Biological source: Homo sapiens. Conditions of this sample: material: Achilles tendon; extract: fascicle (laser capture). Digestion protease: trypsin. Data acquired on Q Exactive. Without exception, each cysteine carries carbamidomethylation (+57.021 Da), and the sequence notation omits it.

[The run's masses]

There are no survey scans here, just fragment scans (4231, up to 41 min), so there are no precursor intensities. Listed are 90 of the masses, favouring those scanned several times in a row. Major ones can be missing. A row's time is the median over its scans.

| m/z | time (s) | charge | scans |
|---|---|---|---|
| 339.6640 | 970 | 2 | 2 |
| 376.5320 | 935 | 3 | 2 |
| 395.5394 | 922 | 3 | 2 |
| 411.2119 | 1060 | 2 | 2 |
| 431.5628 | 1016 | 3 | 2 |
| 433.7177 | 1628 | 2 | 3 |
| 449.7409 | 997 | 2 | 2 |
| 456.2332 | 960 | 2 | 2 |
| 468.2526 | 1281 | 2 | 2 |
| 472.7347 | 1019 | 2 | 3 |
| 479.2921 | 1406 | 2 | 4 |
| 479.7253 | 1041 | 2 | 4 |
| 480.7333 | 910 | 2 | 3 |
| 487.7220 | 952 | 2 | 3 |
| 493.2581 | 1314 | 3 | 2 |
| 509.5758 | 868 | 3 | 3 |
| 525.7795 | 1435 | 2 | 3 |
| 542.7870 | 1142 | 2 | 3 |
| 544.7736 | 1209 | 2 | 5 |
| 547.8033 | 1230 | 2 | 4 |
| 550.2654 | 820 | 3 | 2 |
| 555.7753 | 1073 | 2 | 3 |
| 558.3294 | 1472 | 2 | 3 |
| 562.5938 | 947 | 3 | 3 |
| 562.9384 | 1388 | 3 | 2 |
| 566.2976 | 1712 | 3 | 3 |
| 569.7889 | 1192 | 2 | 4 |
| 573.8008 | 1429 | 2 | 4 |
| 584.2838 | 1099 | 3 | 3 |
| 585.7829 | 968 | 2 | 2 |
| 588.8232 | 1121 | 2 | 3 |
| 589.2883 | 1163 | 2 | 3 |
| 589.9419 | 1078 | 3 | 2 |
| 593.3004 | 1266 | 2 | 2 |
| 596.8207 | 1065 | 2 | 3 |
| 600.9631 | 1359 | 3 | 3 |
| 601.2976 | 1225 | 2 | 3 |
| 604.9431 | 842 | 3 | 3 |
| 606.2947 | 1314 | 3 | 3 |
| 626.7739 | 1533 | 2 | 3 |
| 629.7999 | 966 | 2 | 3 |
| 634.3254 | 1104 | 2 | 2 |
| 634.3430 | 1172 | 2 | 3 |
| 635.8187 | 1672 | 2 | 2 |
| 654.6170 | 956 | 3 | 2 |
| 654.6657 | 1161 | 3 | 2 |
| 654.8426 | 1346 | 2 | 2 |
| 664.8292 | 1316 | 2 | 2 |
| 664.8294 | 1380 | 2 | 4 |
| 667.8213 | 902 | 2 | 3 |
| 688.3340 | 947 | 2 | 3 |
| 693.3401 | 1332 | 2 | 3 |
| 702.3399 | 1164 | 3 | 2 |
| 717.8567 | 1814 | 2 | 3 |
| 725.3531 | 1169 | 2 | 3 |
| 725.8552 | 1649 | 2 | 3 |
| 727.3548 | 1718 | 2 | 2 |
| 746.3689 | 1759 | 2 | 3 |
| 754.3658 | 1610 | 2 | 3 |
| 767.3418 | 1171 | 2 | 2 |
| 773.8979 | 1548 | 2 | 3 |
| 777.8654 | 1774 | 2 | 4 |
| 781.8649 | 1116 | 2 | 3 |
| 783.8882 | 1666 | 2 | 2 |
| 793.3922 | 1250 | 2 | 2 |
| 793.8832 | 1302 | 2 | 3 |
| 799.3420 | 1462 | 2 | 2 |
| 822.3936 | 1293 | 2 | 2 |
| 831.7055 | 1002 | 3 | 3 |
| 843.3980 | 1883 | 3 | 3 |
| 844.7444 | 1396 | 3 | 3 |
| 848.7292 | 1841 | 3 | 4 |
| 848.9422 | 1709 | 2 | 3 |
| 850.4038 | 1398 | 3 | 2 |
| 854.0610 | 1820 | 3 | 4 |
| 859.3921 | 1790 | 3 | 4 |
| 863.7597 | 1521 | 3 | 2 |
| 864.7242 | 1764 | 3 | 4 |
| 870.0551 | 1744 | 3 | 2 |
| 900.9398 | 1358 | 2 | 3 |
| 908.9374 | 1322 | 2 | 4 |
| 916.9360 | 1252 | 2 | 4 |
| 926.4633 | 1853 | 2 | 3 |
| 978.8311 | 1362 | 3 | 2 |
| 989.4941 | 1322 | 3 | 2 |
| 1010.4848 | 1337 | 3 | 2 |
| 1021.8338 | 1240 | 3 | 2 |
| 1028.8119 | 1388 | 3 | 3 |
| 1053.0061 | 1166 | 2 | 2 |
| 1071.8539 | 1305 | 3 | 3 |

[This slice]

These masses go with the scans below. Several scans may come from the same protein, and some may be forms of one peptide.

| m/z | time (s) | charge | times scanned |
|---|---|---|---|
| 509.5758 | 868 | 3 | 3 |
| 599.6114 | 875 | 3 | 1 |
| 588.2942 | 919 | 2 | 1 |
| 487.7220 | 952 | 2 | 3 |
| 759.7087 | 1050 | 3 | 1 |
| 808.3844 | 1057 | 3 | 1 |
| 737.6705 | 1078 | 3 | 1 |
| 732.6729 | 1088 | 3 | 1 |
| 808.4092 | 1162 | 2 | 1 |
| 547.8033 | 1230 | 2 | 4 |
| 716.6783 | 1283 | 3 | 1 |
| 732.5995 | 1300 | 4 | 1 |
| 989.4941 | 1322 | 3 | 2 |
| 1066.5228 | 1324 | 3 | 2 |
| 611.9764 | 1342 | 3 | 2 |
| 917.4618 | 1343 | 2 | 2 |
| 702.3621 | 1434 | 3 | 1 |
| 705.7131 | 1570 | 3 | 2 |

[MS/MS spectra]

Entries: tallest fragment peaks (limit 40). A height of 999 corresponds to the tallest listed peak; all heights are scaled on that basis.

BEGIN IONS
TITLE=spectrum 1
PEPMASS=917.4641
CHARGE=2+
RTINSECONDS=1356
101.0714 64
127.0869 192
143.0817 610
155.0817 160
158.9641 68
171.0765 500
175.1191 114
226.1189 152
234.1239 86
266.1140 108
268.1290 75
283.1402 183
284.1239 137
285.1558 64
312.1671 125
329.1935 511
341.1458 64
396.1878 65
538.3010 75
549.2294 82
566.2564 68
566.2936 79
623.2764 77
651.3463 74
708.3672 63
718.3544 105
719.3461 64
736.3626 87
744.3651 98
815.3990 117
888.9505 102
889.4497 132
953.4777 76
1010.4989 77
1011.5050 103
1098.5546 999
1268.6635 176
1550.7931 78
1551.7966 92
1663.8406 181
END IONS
Suggested sequence: GP(ox)P(ox)GPQGLP(ox)GLAGTAGEPGR
Assignment confidence: 75%
Close rivals: anything else 25%
Protein: Collagen alpha-1(III) chain (COL3A1, P02461), if the peptide is right
Assigned peaks: 101.07 Q immonium, 127.09 internal GP-28, 143.08 a_2, 155.08 internal GP, 171.08 b_2, 175.12 y_1, 226.12 internal PQ, 266.11 b_3-18, 268.13 internal P(ox)GP, 283.14 internal GPQ, 284.12 b_3, 312.17 y_3-17, 329.19 y_3, 341.15 b_4, 396.19 internal P(ox)GPQ, 549.23 b_6-17, 566.26 b_6, 566.29 internal P(ox)GPQGL, 623.28 b_7, 708.37 a_8, 718.35 b_8-18, 736.36 b_8, 744.37 y_8, 815.40 y_9, 888.95 y_19^2+, 889.45 y_19^2+ M+1, 1098.55 y_12, 1268.66 y_14, 1550.79 y_17, 1551.80 y_17 M+1, 1663.84 y_18

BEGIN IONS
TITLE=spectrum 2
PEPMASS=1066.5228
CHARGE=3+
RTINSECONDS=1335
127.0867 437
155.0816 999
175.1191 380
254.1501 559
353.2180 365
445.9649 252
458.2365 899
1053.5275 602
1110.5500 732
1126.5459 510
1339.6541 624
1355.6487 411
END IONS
Suggested sequence: GPSGPP(ox)GPDGNKGEP(ox)GVVGAVGTAGPSGPSGLPGER
Assignment confidence: 30%
Close rivals: anything else 70%
Protein: Collagen alpha-2(I) chain (COL1A2, P08123), if the peptide is right
Assigned peaks: 127.09 a_2, 155.08 b_2, 175.12 y_1, 458.24 y_4, 1053.53 y_11, 1110.55 y_12, 1339.65 y_15

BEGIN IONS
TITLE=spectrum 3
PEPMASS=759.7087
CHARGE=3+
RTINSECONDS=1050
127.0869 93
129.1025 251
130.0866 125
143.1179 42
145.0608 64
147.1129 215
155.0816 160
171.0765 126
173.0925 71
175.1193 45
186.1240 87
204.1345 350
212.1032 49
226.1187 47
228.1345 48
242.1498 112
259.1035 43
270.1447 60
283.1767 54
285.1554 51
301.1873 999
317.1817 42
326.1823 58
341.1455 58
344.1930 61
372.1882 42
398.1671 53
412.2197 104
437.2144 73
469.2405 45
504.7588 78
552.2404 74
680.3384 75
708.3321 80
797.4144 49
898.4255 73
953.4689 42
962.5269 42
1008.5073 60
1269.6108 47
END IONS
Suggested sequence: GGLGSP(ox)GP(ox)KGDKGEPGGPGADGVPGK
Assignment confidence: 30%
Close rivals: anything else 70%
Protein: Collagen alpha-1(III) chain (COL3A1, P02461), if the peptide is right
Assigned peaks: 127.09 internal PG-28, 129.10 y_1-18, 130.09 y_1-17, 145.06 internal GS, 147.11 y_1, 155.08 internal PG, 171.08 internal P(ox)G, 186.12 y_2-18, 204.13 y_2, 212.10 internal PGG, 226.12 internal PGA, 228.13 b_3, 242.15 internal P(ox)K, 283.18 y_3-18, 285.16 b_4, 301.19 y_3, 341.15 internal GEPG, 344.19 a_5, 372.19 b_5, 398.17 internal PGADG, 412.22 internal P(ox)GP(ox)K, 437.21 internal PGGPGA, 469.24 internal P(ox)GP(ox)KG, 504.76 y_12^2+, 797.41 y_9, 953.47 y_21^2+, 1008.51 y_12, 1269.61 b_14

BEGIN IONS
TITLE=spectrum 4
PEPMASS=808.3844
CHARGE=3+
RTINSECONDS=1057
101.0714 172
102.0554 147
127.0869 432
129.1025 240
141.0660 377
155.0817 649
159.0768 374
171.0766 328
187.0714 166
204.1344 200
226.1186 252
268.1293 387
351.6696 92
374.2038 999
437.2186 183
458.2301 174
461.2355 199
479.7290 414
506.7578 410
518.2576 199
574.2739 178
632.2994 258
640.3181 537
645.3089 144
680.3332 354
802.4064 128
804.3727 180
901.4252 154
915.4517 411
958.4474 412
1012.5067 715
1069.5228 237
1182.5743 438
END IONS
Suggested sequence: GEPGPQGHAGAQGPP(ox)GPP(ox)GINGSP(ox)GGK
Assignment confidence: 40%
Close rivals: anything else 60%
Protein: Collagen alpha-1(III) chain (COL3A1, P02461), if the peptide is right
Assigned peaks: 101.07 Q immonium, 102.06 E immonium, 127.09 internal PG-28, 129.10 y_1-18, 155.08 internal PG, 159.08 a_2, 171.08 internal P(ox)G, 187.07 b_2, 204.13 y_2, 226.12 internal PQ, 268.13 internal GPP(ox), 374.20 y_4, 458.23 y_10^2+, 461.24 y_5, 506.76 y_11^2+, 518.26 y_6, 574.27 internal PGPQGH, 632.30 y_7, 640.32 y_14^2+, 802.41 y_9, 915.45 y_10, 1012.51 y_11, 1069.52 y_12, 1182.57 y_13

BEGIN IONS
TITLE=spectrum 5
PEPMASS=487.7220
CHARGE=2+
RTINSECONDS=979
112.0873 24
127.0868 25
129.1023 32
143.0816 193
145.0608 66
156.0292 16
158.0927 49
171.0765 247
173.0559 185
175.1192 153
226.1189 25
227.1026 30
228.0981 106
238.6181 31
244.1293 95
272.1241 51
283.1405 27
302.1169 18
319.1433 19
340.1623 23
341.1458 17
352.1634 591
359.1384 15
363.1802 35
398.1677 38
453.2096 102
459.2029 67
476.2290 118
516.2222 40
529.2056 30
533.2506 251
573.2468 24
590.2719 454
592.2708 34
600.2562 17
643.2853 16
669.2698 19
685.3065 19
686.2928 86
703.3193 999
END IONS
Suggested sequence: DGVP(ox)GGP(ox)GMR
Assignment confidence: 90%
Protein: Collagen alpha-1(III) chain (COL3A1, P02461)
Assigned peaks: 112.09 R-17 immonium, 143.08 internal P(ox)G-28, 145.06 a_2, 158.09 y_1-17, 171.08 internal P(ox)G, 173.06 b_2, 175.12 y_1, 228.10 internal P(ox)GG, 244.13 a_3, 272.12 b_3, 302.12 internal P(ox)GM, 341.15 internal P(ox)GGP(ox), 352.16 y_7^2+, 359.14 internal GP(ox)GM, 363.18 y_3, 398.17 internal P(ox)GGP(ox)G, 459.20 y_4-17, 476.23 y_4, 516.22 y_5-17, 529.21 internal P(ox)GGP(ox)GM, 533.25 y_5, 573.25 y_6-17, 590.27 y_6, 686.29 y_7-17, 703.32 y_7

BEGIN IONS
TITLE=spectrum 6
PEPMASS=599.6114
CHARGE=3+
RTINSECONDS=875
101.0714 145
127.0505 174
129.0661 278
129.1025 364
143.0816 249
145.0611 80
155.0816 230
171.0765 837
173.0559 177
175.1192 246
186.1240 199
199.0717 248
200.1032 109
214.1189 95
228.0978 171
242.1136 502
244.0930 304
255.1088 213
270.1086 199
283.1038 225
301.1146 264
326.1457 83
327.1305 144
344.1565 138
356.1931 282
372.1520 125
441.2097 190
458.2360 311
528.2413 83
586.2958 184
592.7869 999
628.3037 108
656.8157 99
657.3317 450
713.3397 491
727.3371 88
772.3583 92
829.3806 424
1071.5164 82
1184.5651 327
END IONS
Suggested sequence: GDAGAP(ox)GAP(ox)GGKGDAGAPGER
Assignment confidence: 90%
Protein: Collagen alpha-1(III) chain (COL3A1, P02461)
Assigned peaks: 101.07 internal AG-28, 129.07 internal AG, 143.08 internal P(ox)G-28, 145.06 a_2, 155.08 internal PG, 171.08 internal P(ox)G, 173.06 b_2, 175.12 y_1, 186.12 internal GK, 200.10 internal AGA, 228.10 internal P(ox)GG, 242.11 internal GAP(ox), 244.09 b_3, 283.10 b_4-18, 301.11 b_4, 344.16 y_3-17, 356.19 internal P(ox)GGK, 372.15 b_5, 441.21 y_4-17, 458.24 y_4, 528.24 internal P(ox)GGKGD, 586.30 y_6, 592.79 y_13^2+, 628.30 y_14^2+, 656.82 y_15^2+, 657.33 y_7, 713.34 y_16^2+, 772.36 y_8, 829.38 y_9, 1071.52 y_12, 1184.57 y_13

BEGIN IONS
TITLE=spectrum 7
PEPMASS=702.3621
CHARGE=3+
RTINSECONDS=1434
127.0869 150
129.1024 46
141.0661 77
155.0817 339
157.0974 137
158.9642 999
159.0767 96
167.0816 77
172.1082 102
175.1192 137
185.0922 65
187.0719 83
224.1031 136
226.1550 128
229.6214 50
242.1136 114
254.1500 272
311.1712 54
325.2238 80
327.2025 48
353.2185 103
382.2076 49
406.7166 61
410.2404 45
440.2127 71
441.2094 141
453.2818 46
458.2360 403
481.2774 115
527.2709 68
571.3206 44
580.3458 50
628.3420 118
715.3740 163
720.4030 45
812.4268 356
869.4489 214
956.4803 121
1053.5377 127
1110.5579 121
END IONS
Suggested sequence: GEPGVVGAVGTAGPSGPSGLPGER
Assignment confidence: 99%
Protein: Collagen alpha-2(I) chain (COL1A2, P08123)
Assigned peaks: 127.09 internal PG-28, 129.10 internal GV-28, 155.08 internal PG, 157.10 internal GV, 159.08 a_2, 167.08 internal PS-18, 175.12 y_1, 185.09 internal PS, 187.07 b_2, 224.10 internal GPS-18, 229.62 y_4^2+, 242.11 internal GPS, 254.15 internal PGV, 327.20 internal VVGA, 353.22 internal PGVV, 406.72 y_8^2+, 410.24 internal PGVVG, 440.21 b_5, 441.21 y_4-17, 458.24 y_4, 481.28 internal PGVVGA, 527.27 y_11^2+, 571.32 y_5, 628.34 y_6, 715.37 y_7, 812.43 y_8, 869.45 y_9, 956.48 y_10, 1053.54 y_11, 1110.56 y_12

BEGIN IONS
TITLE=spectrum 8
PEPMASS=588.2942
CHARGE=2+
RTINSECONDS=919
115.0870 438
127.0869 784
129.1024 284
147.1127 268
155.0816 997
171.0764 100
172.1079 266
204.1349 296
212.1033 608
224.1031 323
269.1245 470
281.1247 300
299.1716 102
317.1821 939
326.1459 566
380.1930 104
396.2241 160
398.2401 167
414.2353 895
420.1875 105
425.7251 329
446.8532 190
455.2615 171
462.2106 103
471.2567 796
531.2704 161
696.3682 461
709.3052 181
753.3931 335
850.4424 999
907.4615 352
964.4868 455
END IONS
Suggested sequence: GGPGGPGPQGPP(ox)GK
Assignment confidence: 75%
Close rivals: anything else 25%
Protein: Collagen alpha-1(III) chain (COL3A1, P02461), if the peptide is right
Assigned peaks: 127.09 internal GP-28, 129.10 y_1-18, 147.11 y_1, 155.08 internal GP, 171.08 internal P(ox)G, 204.13 y_2, 212.10 b_3, 269.12 b_4, 299.17 y_3-18, 317.18 y_3, 326.15 b_5, 380.19 internal PGPQ, 396.22 y_4-18, 414.24 y_4, 425.73 y_9^2+, 462.21 b_7-18, 471.26 y_5, 531.27 y_12^2+, 696.37 y_7, 753.39 y_8, 850.44 y_9, 907.46 y_10, 964.49 y_11

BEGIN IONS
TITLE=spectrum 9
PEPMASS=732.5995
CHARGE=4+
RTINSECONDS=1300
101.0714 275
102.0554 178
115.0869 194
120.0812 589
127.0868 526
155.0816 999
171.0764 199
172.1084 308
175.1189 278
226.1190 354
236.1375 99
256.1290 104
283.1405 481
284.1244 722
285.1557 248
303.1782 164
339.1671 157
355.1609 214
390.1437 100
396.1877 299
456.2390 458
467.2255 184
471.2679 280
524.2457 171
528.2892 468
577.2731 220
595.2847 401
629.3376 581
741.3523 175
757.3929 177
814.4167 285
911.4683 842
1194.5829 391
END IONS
Suggested sequence: GPP(ox)GAAGAP(ox)GPQGFQGPAGEPGEPGQTGPAGAR
Assignment confidence: 30%
Close rivals: anything else 70%
Protein: Collagen alpha-2(I) chain (COL1A2, P08123), if the peptide is right
Assigned peaks: 101.07 Q immonium, 102.06 E immonium, 120.08 F immonium, 127.09 a_2, 155.08 b_2, 171.08 internal P(ox)G, 175.12 y_1, 226.12 internal PQ, 236.14 y_5^2+, 256.13 internal TGP, 283.14 internal GPQ, 284.12 internal GEP, 303.18 y_3, 339.17 internal PP(ox)GA, 355.16 internal PAGE, 396.19 b_5, 456.24 y_10^2+, 467.23 b_6, 471.27 y_5, 524.25 b_7, 528.29 y_6, 577.27 b_8-18, 595.28 b_8, 629.34 y_7, 757.39 y_8, 814.42 y_9, 911.47 y_10, 1194.58 y_13

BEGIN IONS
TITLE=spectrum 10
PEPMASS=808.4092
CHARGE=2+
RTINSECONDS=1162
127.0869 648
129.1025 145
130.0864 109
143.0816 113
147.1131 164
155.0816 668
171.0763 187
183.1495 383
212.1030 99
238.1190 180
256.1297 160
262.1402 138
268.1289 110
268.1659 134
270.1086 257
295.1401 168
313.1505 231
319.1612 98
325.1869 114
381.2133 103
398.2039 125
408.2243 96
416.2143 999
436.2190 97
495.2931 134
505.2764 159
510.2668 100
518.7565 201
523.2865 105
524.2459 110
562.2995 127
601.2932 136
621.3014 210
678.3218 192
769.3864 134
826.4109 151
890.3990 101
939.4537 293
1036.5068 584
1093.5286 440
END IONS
Suggested sequence: GPTGPIGPP(ox)GPAGQPGDK
Assignment confidence: 75%
Close rivals: anything else 25%
Protein: Collagen alpha-1(III) chain (COL3A1, P02461), if the peptide is right
Assigned peaks: 127.09 a_2, 129.10 y_1-18, 130.09 y_1-17, 143.08 internal P(ox)G-28, 147.11 y_1, 155.08 b_2, 171.08 internal P(ox)G, 238.12 b_3-18, 256.13 b_3, 262.14 y_2, 268.13 internal GPP(ox), 268.17 internal GPI, 270.11 internal PGD, 295.14 b_4-18, 313.15 b_4, 319.16 y_3, 325.19 internal GPIG, 381.21 internal IGPP(ox), 398.20 y_4-18, 416.21 y_4, 436.22 internal PP(ox)GPA, 495.29 a_6, 505.28 b_6-18, 518.76 y_11^2+, 523.29 b_6, 524.25 internal P(ox)GPAGQ, 562.30 b_7-18, 601.29 y_6, 769.39 y_8, 826.41 y_9, 939.45 y_10, 1036.51 y_11, 1093.53 y_12

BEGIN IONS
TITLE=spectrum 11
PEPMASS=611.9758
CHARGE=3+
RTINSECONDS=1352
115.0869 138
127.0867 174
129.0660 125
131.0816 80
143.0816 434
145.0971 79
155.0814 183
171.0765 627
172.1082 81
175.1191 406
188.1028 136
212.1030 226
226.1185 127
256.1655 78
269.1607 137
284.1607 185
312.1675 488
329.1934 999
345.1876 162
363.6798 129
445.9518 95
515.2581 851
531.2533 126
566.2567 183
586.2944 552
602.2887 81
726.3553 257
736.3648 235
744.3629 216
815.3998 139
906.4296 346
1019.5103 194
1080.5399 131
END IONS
Suggested sequence: GPP(ox)GP(ox)QGLP(ox)GLAGTAGEPGR
Assignment confidence: 35%
Close rivals: GP(ox)P(ox)GPQGLP(ox)GLAGTAGEPGR 35%; anything else 30%
Protein: Collagen alpha-1(III) chain (COL3A1, P02461), if the peptide is right
Assigned peaks (top candidate): 127.09 a_2, 129.07 internal AG, 143.08 internal P(ox)G-28, 155.08 b_2, 171.08 internal P(ox)G, 175.12 y_1, 284.16 internal GLP(ox), 312.17 y_3-17, 329.19 y_3, 363.68 y_8-18^2+, 515.26 y_5, 566.26 b_6, 586.29 y_6, 726.36 y_8-18, 736.36 b_8, 744.36 y_8, 815.40 y_9, 906.43 b_10, 1019.51 b_11, 1080.54 y_12-18

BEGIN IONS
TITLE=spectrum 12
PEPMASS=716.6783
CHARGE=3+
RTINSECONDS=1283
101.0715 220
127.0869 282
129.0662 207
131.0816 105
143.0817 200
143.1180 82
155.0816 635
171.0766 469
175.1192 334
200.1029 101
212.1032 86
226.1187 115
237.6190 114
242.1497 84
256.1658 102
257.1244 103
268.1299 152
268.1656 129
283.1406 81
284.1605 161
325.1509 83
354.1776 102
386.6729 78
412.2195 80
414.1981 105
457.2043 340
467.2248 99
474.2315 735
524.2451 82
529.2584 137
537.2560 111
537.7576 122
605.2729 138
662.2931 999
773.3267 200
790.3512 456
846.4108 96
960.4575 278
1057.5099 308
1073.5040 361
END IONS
Suggested sequence: GAAGPP(ox)GPPGAAGTP(ox)GLQGMP(ox)GER
Assignment confidence: 65%
Close rivals: anything else 35%
Protein: Collagen alpha-1(III) chain (COL3A1, P02461), if the peptide is right
Assigned peaks: 101.07 a_2, 127.09 internal GP-28, 129.07 b_2, 143.08 internal AA, 155.08 internal GP, 171.08 internal P(ox)G, 175.12 y_1, 200.10 b_3, 226.12 internal AGP, 237.62 y_4^2+, 242.15 internal LQ, 257.12 b_4, 268.13 internal GPP(ox), 284.16 internal P(ox)GL, 325.15 internal GPP(ox)G, 354.18 b_5, 386.67 y_7-18^2+, 412.22 internal P(ox)GLQ, 457.20 y_4-17, 467.22 b_6, 474.23 y_4, 524.25 b_7, 537.26 y_10^2+, 537.76 y_10^2+ M+1, 605.27 y_5, 662.29 y_6, 773.33 y_7-17, 790.35 y_7, 846.41 b_11, 960.46 y_9, 1057.51 b_14-18, 1073.50 y_10

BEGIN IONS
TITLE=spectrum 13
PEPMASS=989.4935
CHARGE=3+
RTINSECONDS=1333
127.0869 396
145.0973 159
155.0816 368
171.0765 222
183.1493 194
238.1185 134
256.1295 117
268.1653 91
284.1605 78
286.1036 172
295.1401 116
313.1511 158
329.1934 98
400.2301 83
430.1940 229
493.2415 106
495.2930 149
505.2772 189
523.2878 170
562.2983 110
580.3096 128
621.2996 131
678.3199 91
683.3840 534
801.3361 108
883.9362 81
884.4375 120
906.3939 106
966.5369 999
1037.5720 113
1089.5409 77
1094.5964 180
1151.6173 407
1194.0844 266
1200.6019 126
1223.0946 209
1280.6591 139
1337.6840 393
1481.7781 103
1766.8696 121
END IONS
Suggested sequence: unknown

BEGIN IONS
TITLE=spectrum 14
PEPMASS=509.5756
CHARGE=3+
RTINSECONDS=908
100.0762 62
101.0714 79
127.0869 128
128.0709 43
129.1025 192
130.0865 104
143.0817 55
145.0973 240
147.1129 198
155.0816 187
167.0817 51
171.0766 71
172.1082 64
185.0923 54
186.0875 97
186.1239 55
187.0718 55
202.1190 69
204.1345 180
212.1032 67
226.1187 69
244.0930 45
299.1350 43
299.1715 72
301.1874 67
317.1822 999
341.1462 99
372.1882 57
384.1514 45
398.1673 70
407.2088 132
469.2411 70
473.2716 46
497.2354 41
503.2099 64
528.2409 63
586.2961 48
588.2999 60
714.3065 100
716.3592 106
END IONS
Suggested sequence: unidentified

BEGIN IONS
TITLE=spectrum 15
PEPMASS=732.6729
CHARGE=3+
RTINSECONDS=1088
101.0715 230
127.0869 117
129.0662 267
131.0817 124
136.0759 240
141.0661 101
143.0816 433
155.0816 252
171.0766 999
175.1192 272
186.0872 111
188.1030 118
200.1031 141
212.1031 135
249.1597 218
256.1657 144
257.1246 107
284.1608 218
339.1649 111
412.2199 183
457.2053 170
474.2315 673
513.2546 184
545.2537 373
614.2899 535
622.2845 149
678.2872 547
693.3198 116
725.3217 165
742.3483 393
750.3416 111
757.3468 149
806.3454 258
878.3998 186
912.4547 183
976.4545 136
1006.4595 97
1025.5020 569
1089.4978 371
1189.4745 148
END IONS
Suggested sequence: GAAGPP(ox)GP(ox)P(ox)GAAGTP(ox)GLQGM(ox)P(ox)GER
Assignment confidence: 35%
Close rivals: GAAGP(ox)P(ox)GPP(ox)GAAGTP(ox)GLQGM(ox)P(ox)GER 35%; anything else 30%
Protein: Collagen alpha-1(III) chain (COL3A1, P02461), if the peptide is right
Assigned peaks (top candidate): 101.07 a_2, 129.07 b_2, 175.12 y_1, 200.10 b_3, 257.12 b_4, 284.16 internal P(ox)GL, 339.16 internal AGPP(ox), 412.22 internal P(ox)GLQ, 457.21 y_4-17, 474.23 y_4, 513.25 y_10-64^2+, 545.25 y_10^2+, 614.29 y_6-64, 678.29 y_6, 742.35 y_7-64, 750.34 b_9, 806.35 y_7, 878.40 b_11, 912.45 y_9-64, 976.45 y_9, 1006.46 b_13, 1025.50 y_10-64, 1089.50 y_10

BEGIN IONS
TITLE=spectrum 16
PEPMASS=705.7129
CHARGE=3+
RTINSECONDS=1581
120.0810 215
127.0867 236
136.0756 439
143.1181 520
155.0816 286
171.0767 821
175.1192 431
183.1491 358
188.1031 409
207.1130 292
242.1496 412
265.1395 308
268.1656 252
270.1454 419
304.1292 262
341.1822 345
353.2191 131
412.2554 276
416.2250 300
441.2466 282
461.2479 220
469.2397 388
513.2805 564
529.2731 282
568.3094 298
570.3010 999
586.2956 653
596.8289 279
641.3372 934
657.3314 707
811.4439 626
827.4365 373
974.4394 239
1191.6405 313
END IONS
Suggested sequence: GLP(ox)GVAGAVGEP(ox)GPLGIAGPP(ox)GAR
Assignment confidence: 30%
Close rivals: GLP(ox)GVAGAVGEPGPLGIAGP(ox)P(ox)GAR 5%; anything else 65%
Protein: Collagen alpha-2(I) chain (COL1A2, P08123), if the peptide is right
Assigned peaks (top candidate): 143.12 a_2, 175.12 y_1, 242.15 internal GIA, 268.17 internal GPL, 270.15 internal P(ox)GV, 341.18 b_4, 416.23 y_4, 469.24 internal P(ox)GVAGA, 513.28 y_5, 568.31 b_7, 570.30 y_6, 641.34 y_7, 811.44 y_9, 1191.64 y_13

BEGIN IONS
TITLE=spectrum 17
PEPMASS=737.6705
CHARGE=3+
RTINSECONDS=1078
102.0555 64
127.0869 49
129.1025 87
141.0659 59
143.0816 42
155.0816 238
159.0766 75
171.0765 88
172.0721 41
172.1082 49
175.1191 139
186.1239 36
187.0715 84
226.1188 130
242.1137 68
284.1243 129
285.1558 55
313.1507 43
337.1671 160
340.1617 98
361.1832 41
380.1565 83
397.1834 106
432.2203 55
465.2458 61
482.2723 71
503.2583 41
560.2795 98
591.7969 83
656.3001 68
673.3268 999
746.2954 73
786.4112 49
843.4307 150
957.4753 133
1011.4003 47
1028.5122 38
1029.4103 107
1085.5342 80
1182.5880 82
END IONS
Suggested sequence: GEDGKDGSPGEPGANGLP(ox)GAAGER
Assignment confidence: 90%
Protein: Collagen alpha-1(III) chain (COL3A1, P02461)
Assigned peaks: 102.06 E immonium, 127.09 internal PG-28, 143.08 internal AA, 155.08 internal PG, 159.08 a_2, 171.08 internal P(ox)G, 172.07 internal NG, 175.12 y_1, 186.12 internal GK, 187.07 b_2, 226.12 internal PGA, 242.11 internal GSP, 284.12 internal PGE, 285.16 internal NGL, 313.15 internal P(ox)GAA, 337.17 y_7^2+, 340.16 internal PGAN, 361.18 y_3, 397.18 internal PGANG, 432.22 y_4, 503.26 y_5, 560.28 y_6, 591.80 y_13^2+, 656.30 y_7-17, 673.33 y_7, 746.30 b_8, 786.41 y_8, 843.43 y_9, 957.48 y_10, 1011.40 b_11-18, 1028.51 y_11, 1029.41 b_11, 1085.53 y_12, 1182.59 y_13

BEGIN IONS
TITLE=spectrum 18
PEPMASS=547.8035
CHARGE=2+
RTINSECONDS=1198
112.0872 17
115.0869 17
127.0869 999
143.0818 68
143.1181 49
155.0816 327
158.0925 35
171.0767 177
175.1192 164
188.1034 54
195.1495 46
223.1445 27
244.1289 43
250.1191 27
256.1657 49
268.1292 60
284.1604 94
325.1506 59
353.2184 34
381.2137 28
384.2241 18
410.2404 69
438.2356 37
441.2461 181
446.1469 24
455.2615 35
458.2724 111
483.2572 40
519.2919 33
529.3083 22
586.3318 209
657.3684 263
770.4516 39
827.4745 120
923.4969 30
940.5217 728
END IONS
Suggested sequence: GPP(ox)GLAGAP(ox)GLR
Assignment confidence: 75%
Close rivals: anything else 25%
Protein: Collagen alpha-1(III) chain (COL3A1, P02461), if the peptide is right
Assigned peaks: 112.09 R-17 immonium, 127.09 a_2, 143.08 internal P(ox)G-28, 155.08 b_2, 158.09 y_1-17, 171.08 internal P(ox)G, 175.12 y_1, 250.12 b_3-18, 268.13 b_3, 284.16 internal P(ox)GL, 325.15 b_4, 381.21 internal PP(ox)GL, 410.24 a_5, 438.24 b_5, 441.25 y_4-17, 458.27 y_4, 483.26 internal P(ox)GLAGA, 519.29 y_11^2+, 529.31 y_5, 586.33 y_6, 657.37 y_7, 770.45 y_8, 827.47 y_9, 923.50 y_10-17, 940.52 y_10

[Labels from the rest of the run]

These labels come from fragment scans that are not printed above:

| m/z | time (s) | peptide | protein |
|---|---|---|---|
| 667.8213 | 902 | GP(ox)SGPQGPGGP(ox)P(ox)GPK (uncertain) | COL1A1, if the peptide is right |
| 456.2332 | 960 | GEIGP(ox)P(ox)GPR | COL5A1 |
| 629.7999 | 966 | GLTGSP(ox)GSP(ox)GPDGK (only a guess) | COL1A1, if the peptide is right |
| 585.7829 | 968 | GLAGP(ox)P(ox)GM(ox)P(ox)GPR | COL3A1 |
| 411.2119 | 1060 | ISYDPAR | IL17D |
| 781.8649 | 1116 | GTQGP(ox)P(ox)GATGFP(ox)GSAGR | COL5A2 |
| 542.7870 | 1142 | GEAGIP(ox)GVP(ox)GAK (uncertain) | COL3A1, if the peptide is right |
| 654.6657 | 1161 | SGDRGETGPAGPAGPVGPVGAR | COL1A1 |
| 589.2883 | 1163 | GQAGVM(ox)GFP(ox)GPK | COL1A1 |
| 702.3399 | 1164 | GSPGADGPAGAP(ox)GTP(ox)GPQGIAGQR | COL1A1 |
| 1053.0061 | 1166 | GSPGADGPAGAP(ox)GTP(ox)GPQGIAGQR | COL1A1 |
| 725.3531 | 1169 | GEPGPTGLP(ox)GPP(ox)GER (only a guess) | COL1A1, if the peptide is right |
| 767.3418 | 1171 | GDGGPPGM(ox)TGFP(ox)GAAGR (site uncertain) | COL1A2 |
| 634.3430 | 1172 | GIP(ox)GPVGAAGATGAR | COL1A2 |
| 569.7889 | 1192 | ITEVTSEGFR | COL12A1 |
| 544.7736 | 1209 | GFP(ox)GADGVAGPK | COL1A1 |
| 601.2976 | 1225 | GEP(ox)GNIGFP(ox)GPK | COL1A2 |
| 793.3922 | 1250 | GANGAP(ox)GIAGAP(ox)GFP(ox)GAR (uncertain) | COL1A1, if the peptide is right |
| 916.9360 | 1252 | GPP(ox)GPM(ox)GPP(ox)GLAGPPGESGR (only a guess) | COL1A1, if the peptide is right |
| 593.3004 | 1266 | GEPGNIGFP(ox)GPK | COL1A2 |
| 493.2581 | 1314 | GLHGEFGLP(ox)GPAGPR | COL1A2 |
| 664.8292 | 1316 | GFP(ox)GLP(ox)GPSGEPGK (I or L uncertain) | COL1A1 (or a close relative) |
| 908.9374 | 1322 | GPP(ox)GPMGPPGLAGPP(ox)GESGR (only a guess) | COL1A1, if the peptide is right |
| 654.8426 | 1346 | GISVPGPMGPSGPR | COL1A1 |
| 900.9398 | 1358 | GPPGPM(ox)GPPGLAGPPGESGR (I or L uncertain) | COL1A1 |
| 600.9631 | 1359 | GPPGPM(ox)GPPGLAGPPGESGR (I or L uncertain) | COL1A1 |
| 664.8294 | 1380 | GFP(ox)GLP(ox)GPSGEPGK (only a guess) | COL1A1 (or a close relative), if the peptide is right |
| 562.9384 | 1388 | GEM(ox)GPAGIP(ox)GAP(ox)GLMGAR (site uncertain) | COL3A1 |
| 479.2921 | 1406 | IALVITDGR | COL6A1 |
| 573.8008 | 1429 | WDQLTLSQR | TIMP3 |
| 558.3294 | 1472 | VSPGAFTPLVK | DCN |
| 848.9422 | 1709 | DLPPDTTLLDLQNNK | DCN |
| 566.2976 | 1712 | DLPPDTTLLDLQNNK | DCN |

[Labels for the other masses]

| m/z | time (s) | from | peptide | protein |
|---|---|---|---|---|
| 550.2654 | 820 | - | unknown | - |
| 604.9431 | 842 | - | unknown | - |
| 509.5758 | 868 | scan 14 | unknown | - |
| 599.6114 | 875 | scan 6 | GDAGAP(ox)GAP(ox)GGKGDAGAPGER | COL3A1 |
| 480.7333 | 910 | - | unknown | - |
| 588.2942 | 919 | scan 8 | GGPGGPGPQGPP(ox)GK (uncertain) | COL3A1, if the peptide is right |
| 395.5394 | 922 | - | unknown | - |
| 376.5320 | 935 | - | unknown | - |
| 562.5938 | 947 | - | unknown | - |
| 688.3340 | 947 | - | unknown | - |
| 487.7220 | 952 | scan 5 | DGVP(ox)GGP(ox)GMR | COL3A1 |
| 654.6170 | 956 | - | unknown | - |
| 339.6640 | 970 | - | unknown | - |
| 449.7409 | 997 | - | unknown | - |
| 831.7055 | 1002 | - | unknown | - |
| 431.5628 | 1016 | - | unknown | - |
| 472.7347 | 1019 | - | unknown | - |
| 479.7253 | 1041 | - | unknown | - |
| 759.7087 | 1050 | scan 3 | GGLGSP(ox)GP(ox)KGDKGEPGGPGADGVPGK (only a guess) | COL3A1, if the peptide is right |
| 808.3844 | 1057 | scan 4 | GEPGPQGHAGAQGPP(ox)GPP(ox)GINGSP(ox)GGK (only a guess) | COL3A1, if the peptide is right |
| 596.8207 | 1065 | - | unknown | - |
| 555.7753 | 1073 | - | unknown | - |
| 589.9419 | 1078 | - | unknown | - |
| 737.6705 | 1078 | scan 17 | GEDGKDGSPGEPGANGLP(ox)GAAGER | COL3A1 |
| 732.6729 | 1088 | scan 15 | GAAGPP(ox)GP(ox)P(ox)GAAGTP(ox)GLQGM(ox)P(ox)GER (only a guess) | COL3A1, if the peptide is right |
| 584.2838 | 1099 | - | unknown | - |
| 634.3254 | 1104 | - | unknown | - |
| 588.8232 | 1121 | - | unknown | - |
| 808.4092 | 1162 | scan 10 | GPTGPIGPP(ox)GPAGQPGDK (uncertain) | COL3A1, if the peptide is right |
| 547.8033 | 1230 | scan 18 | GPP(ox)GLAGAP(ox)GLR (uncertain) | COL3A1, if the peptide is right |
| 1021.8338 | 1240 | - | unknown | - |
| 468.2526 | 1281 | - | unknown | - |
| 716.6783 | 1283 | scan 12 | GAAGPP(ox)GPPGAAGTP(ox)GLQGMP(ox)GER (uncertain) | COL3A1, if the peptide is right |
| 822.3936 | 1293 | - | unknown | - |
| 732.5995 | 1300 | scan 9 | GPP(ox)GAAGAP(ox)GPQGFQGPAGEPGEPGQTGPAGAR (only a guess) | COL1A2, if the peptide is right |
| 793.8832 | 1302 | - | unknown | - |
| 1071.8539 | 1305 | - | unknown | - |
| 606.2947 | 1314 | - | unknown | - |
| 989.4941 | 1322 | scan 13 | unknown | - |
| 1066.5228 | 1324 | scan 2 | GPSGPP(ox)GPDGNKGEP(ox)GVVGAVGTAGPSGPSGLPGER (only a guess) | COL1A2, if the peptide is right |
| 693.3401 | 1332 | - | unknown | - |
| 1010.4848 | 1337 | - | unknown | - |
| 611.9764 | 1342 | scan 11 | GPP(ox)GP(ox)QGLP(ox)GLAGTAGEPGR (only a guess) | COL3A1, if the peptide is right |
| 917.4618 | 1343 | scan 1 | GP(ox)P(ox)GPQGLP(ox)GLAGTAGEPGR (uncertain) | COL3A1, if the peptide is right |
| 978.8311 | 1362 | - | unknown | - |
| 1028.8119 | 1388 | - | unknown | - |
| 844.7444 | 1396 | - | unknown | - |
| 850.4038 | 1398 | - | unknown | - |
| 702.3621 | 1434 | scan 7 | GEPGVVGAVGTAGPSGPSGLPGER | COL1A2 |
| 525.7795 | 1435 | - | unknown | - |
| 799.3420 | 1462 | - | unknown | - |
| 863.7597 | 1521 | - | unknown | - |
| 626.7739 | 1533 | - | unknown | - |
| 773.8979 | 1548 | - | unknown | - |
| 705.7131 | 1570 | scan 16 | GLP(ox)GVAGAVGEP(ox)GPLGIAGPP(ox)GAR (only a guess) | COL1A2, if the peptide is right |
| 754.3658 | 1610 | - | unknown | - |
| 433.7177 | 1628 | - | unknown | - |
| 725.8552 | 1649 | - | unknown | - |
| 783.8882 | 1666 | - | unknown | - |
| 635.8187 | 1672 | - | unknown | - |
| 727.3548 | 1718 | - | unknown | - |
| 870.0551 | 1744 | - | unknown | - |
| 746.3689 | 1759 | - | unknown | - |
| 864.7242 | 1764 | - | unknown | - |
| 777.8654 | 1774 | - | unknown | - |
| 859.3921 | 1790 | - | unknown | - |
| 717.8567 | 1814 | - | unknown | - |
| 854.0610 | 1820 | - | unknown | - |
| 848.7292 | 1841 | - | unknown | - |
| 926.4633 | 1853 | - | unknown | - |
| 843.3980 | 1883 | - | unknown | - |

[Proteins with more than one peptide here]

- Scans 5, 6 and 17: 3 peptides of Collagen alpha-1(III) chain (COL3A1, P02461). These scans cover residues 462-485, 527-536 and 663-683 of its 1466 residues. Scans 1, 3, 4, 8, 10, 11, 12, 15 and 18 may belong here too.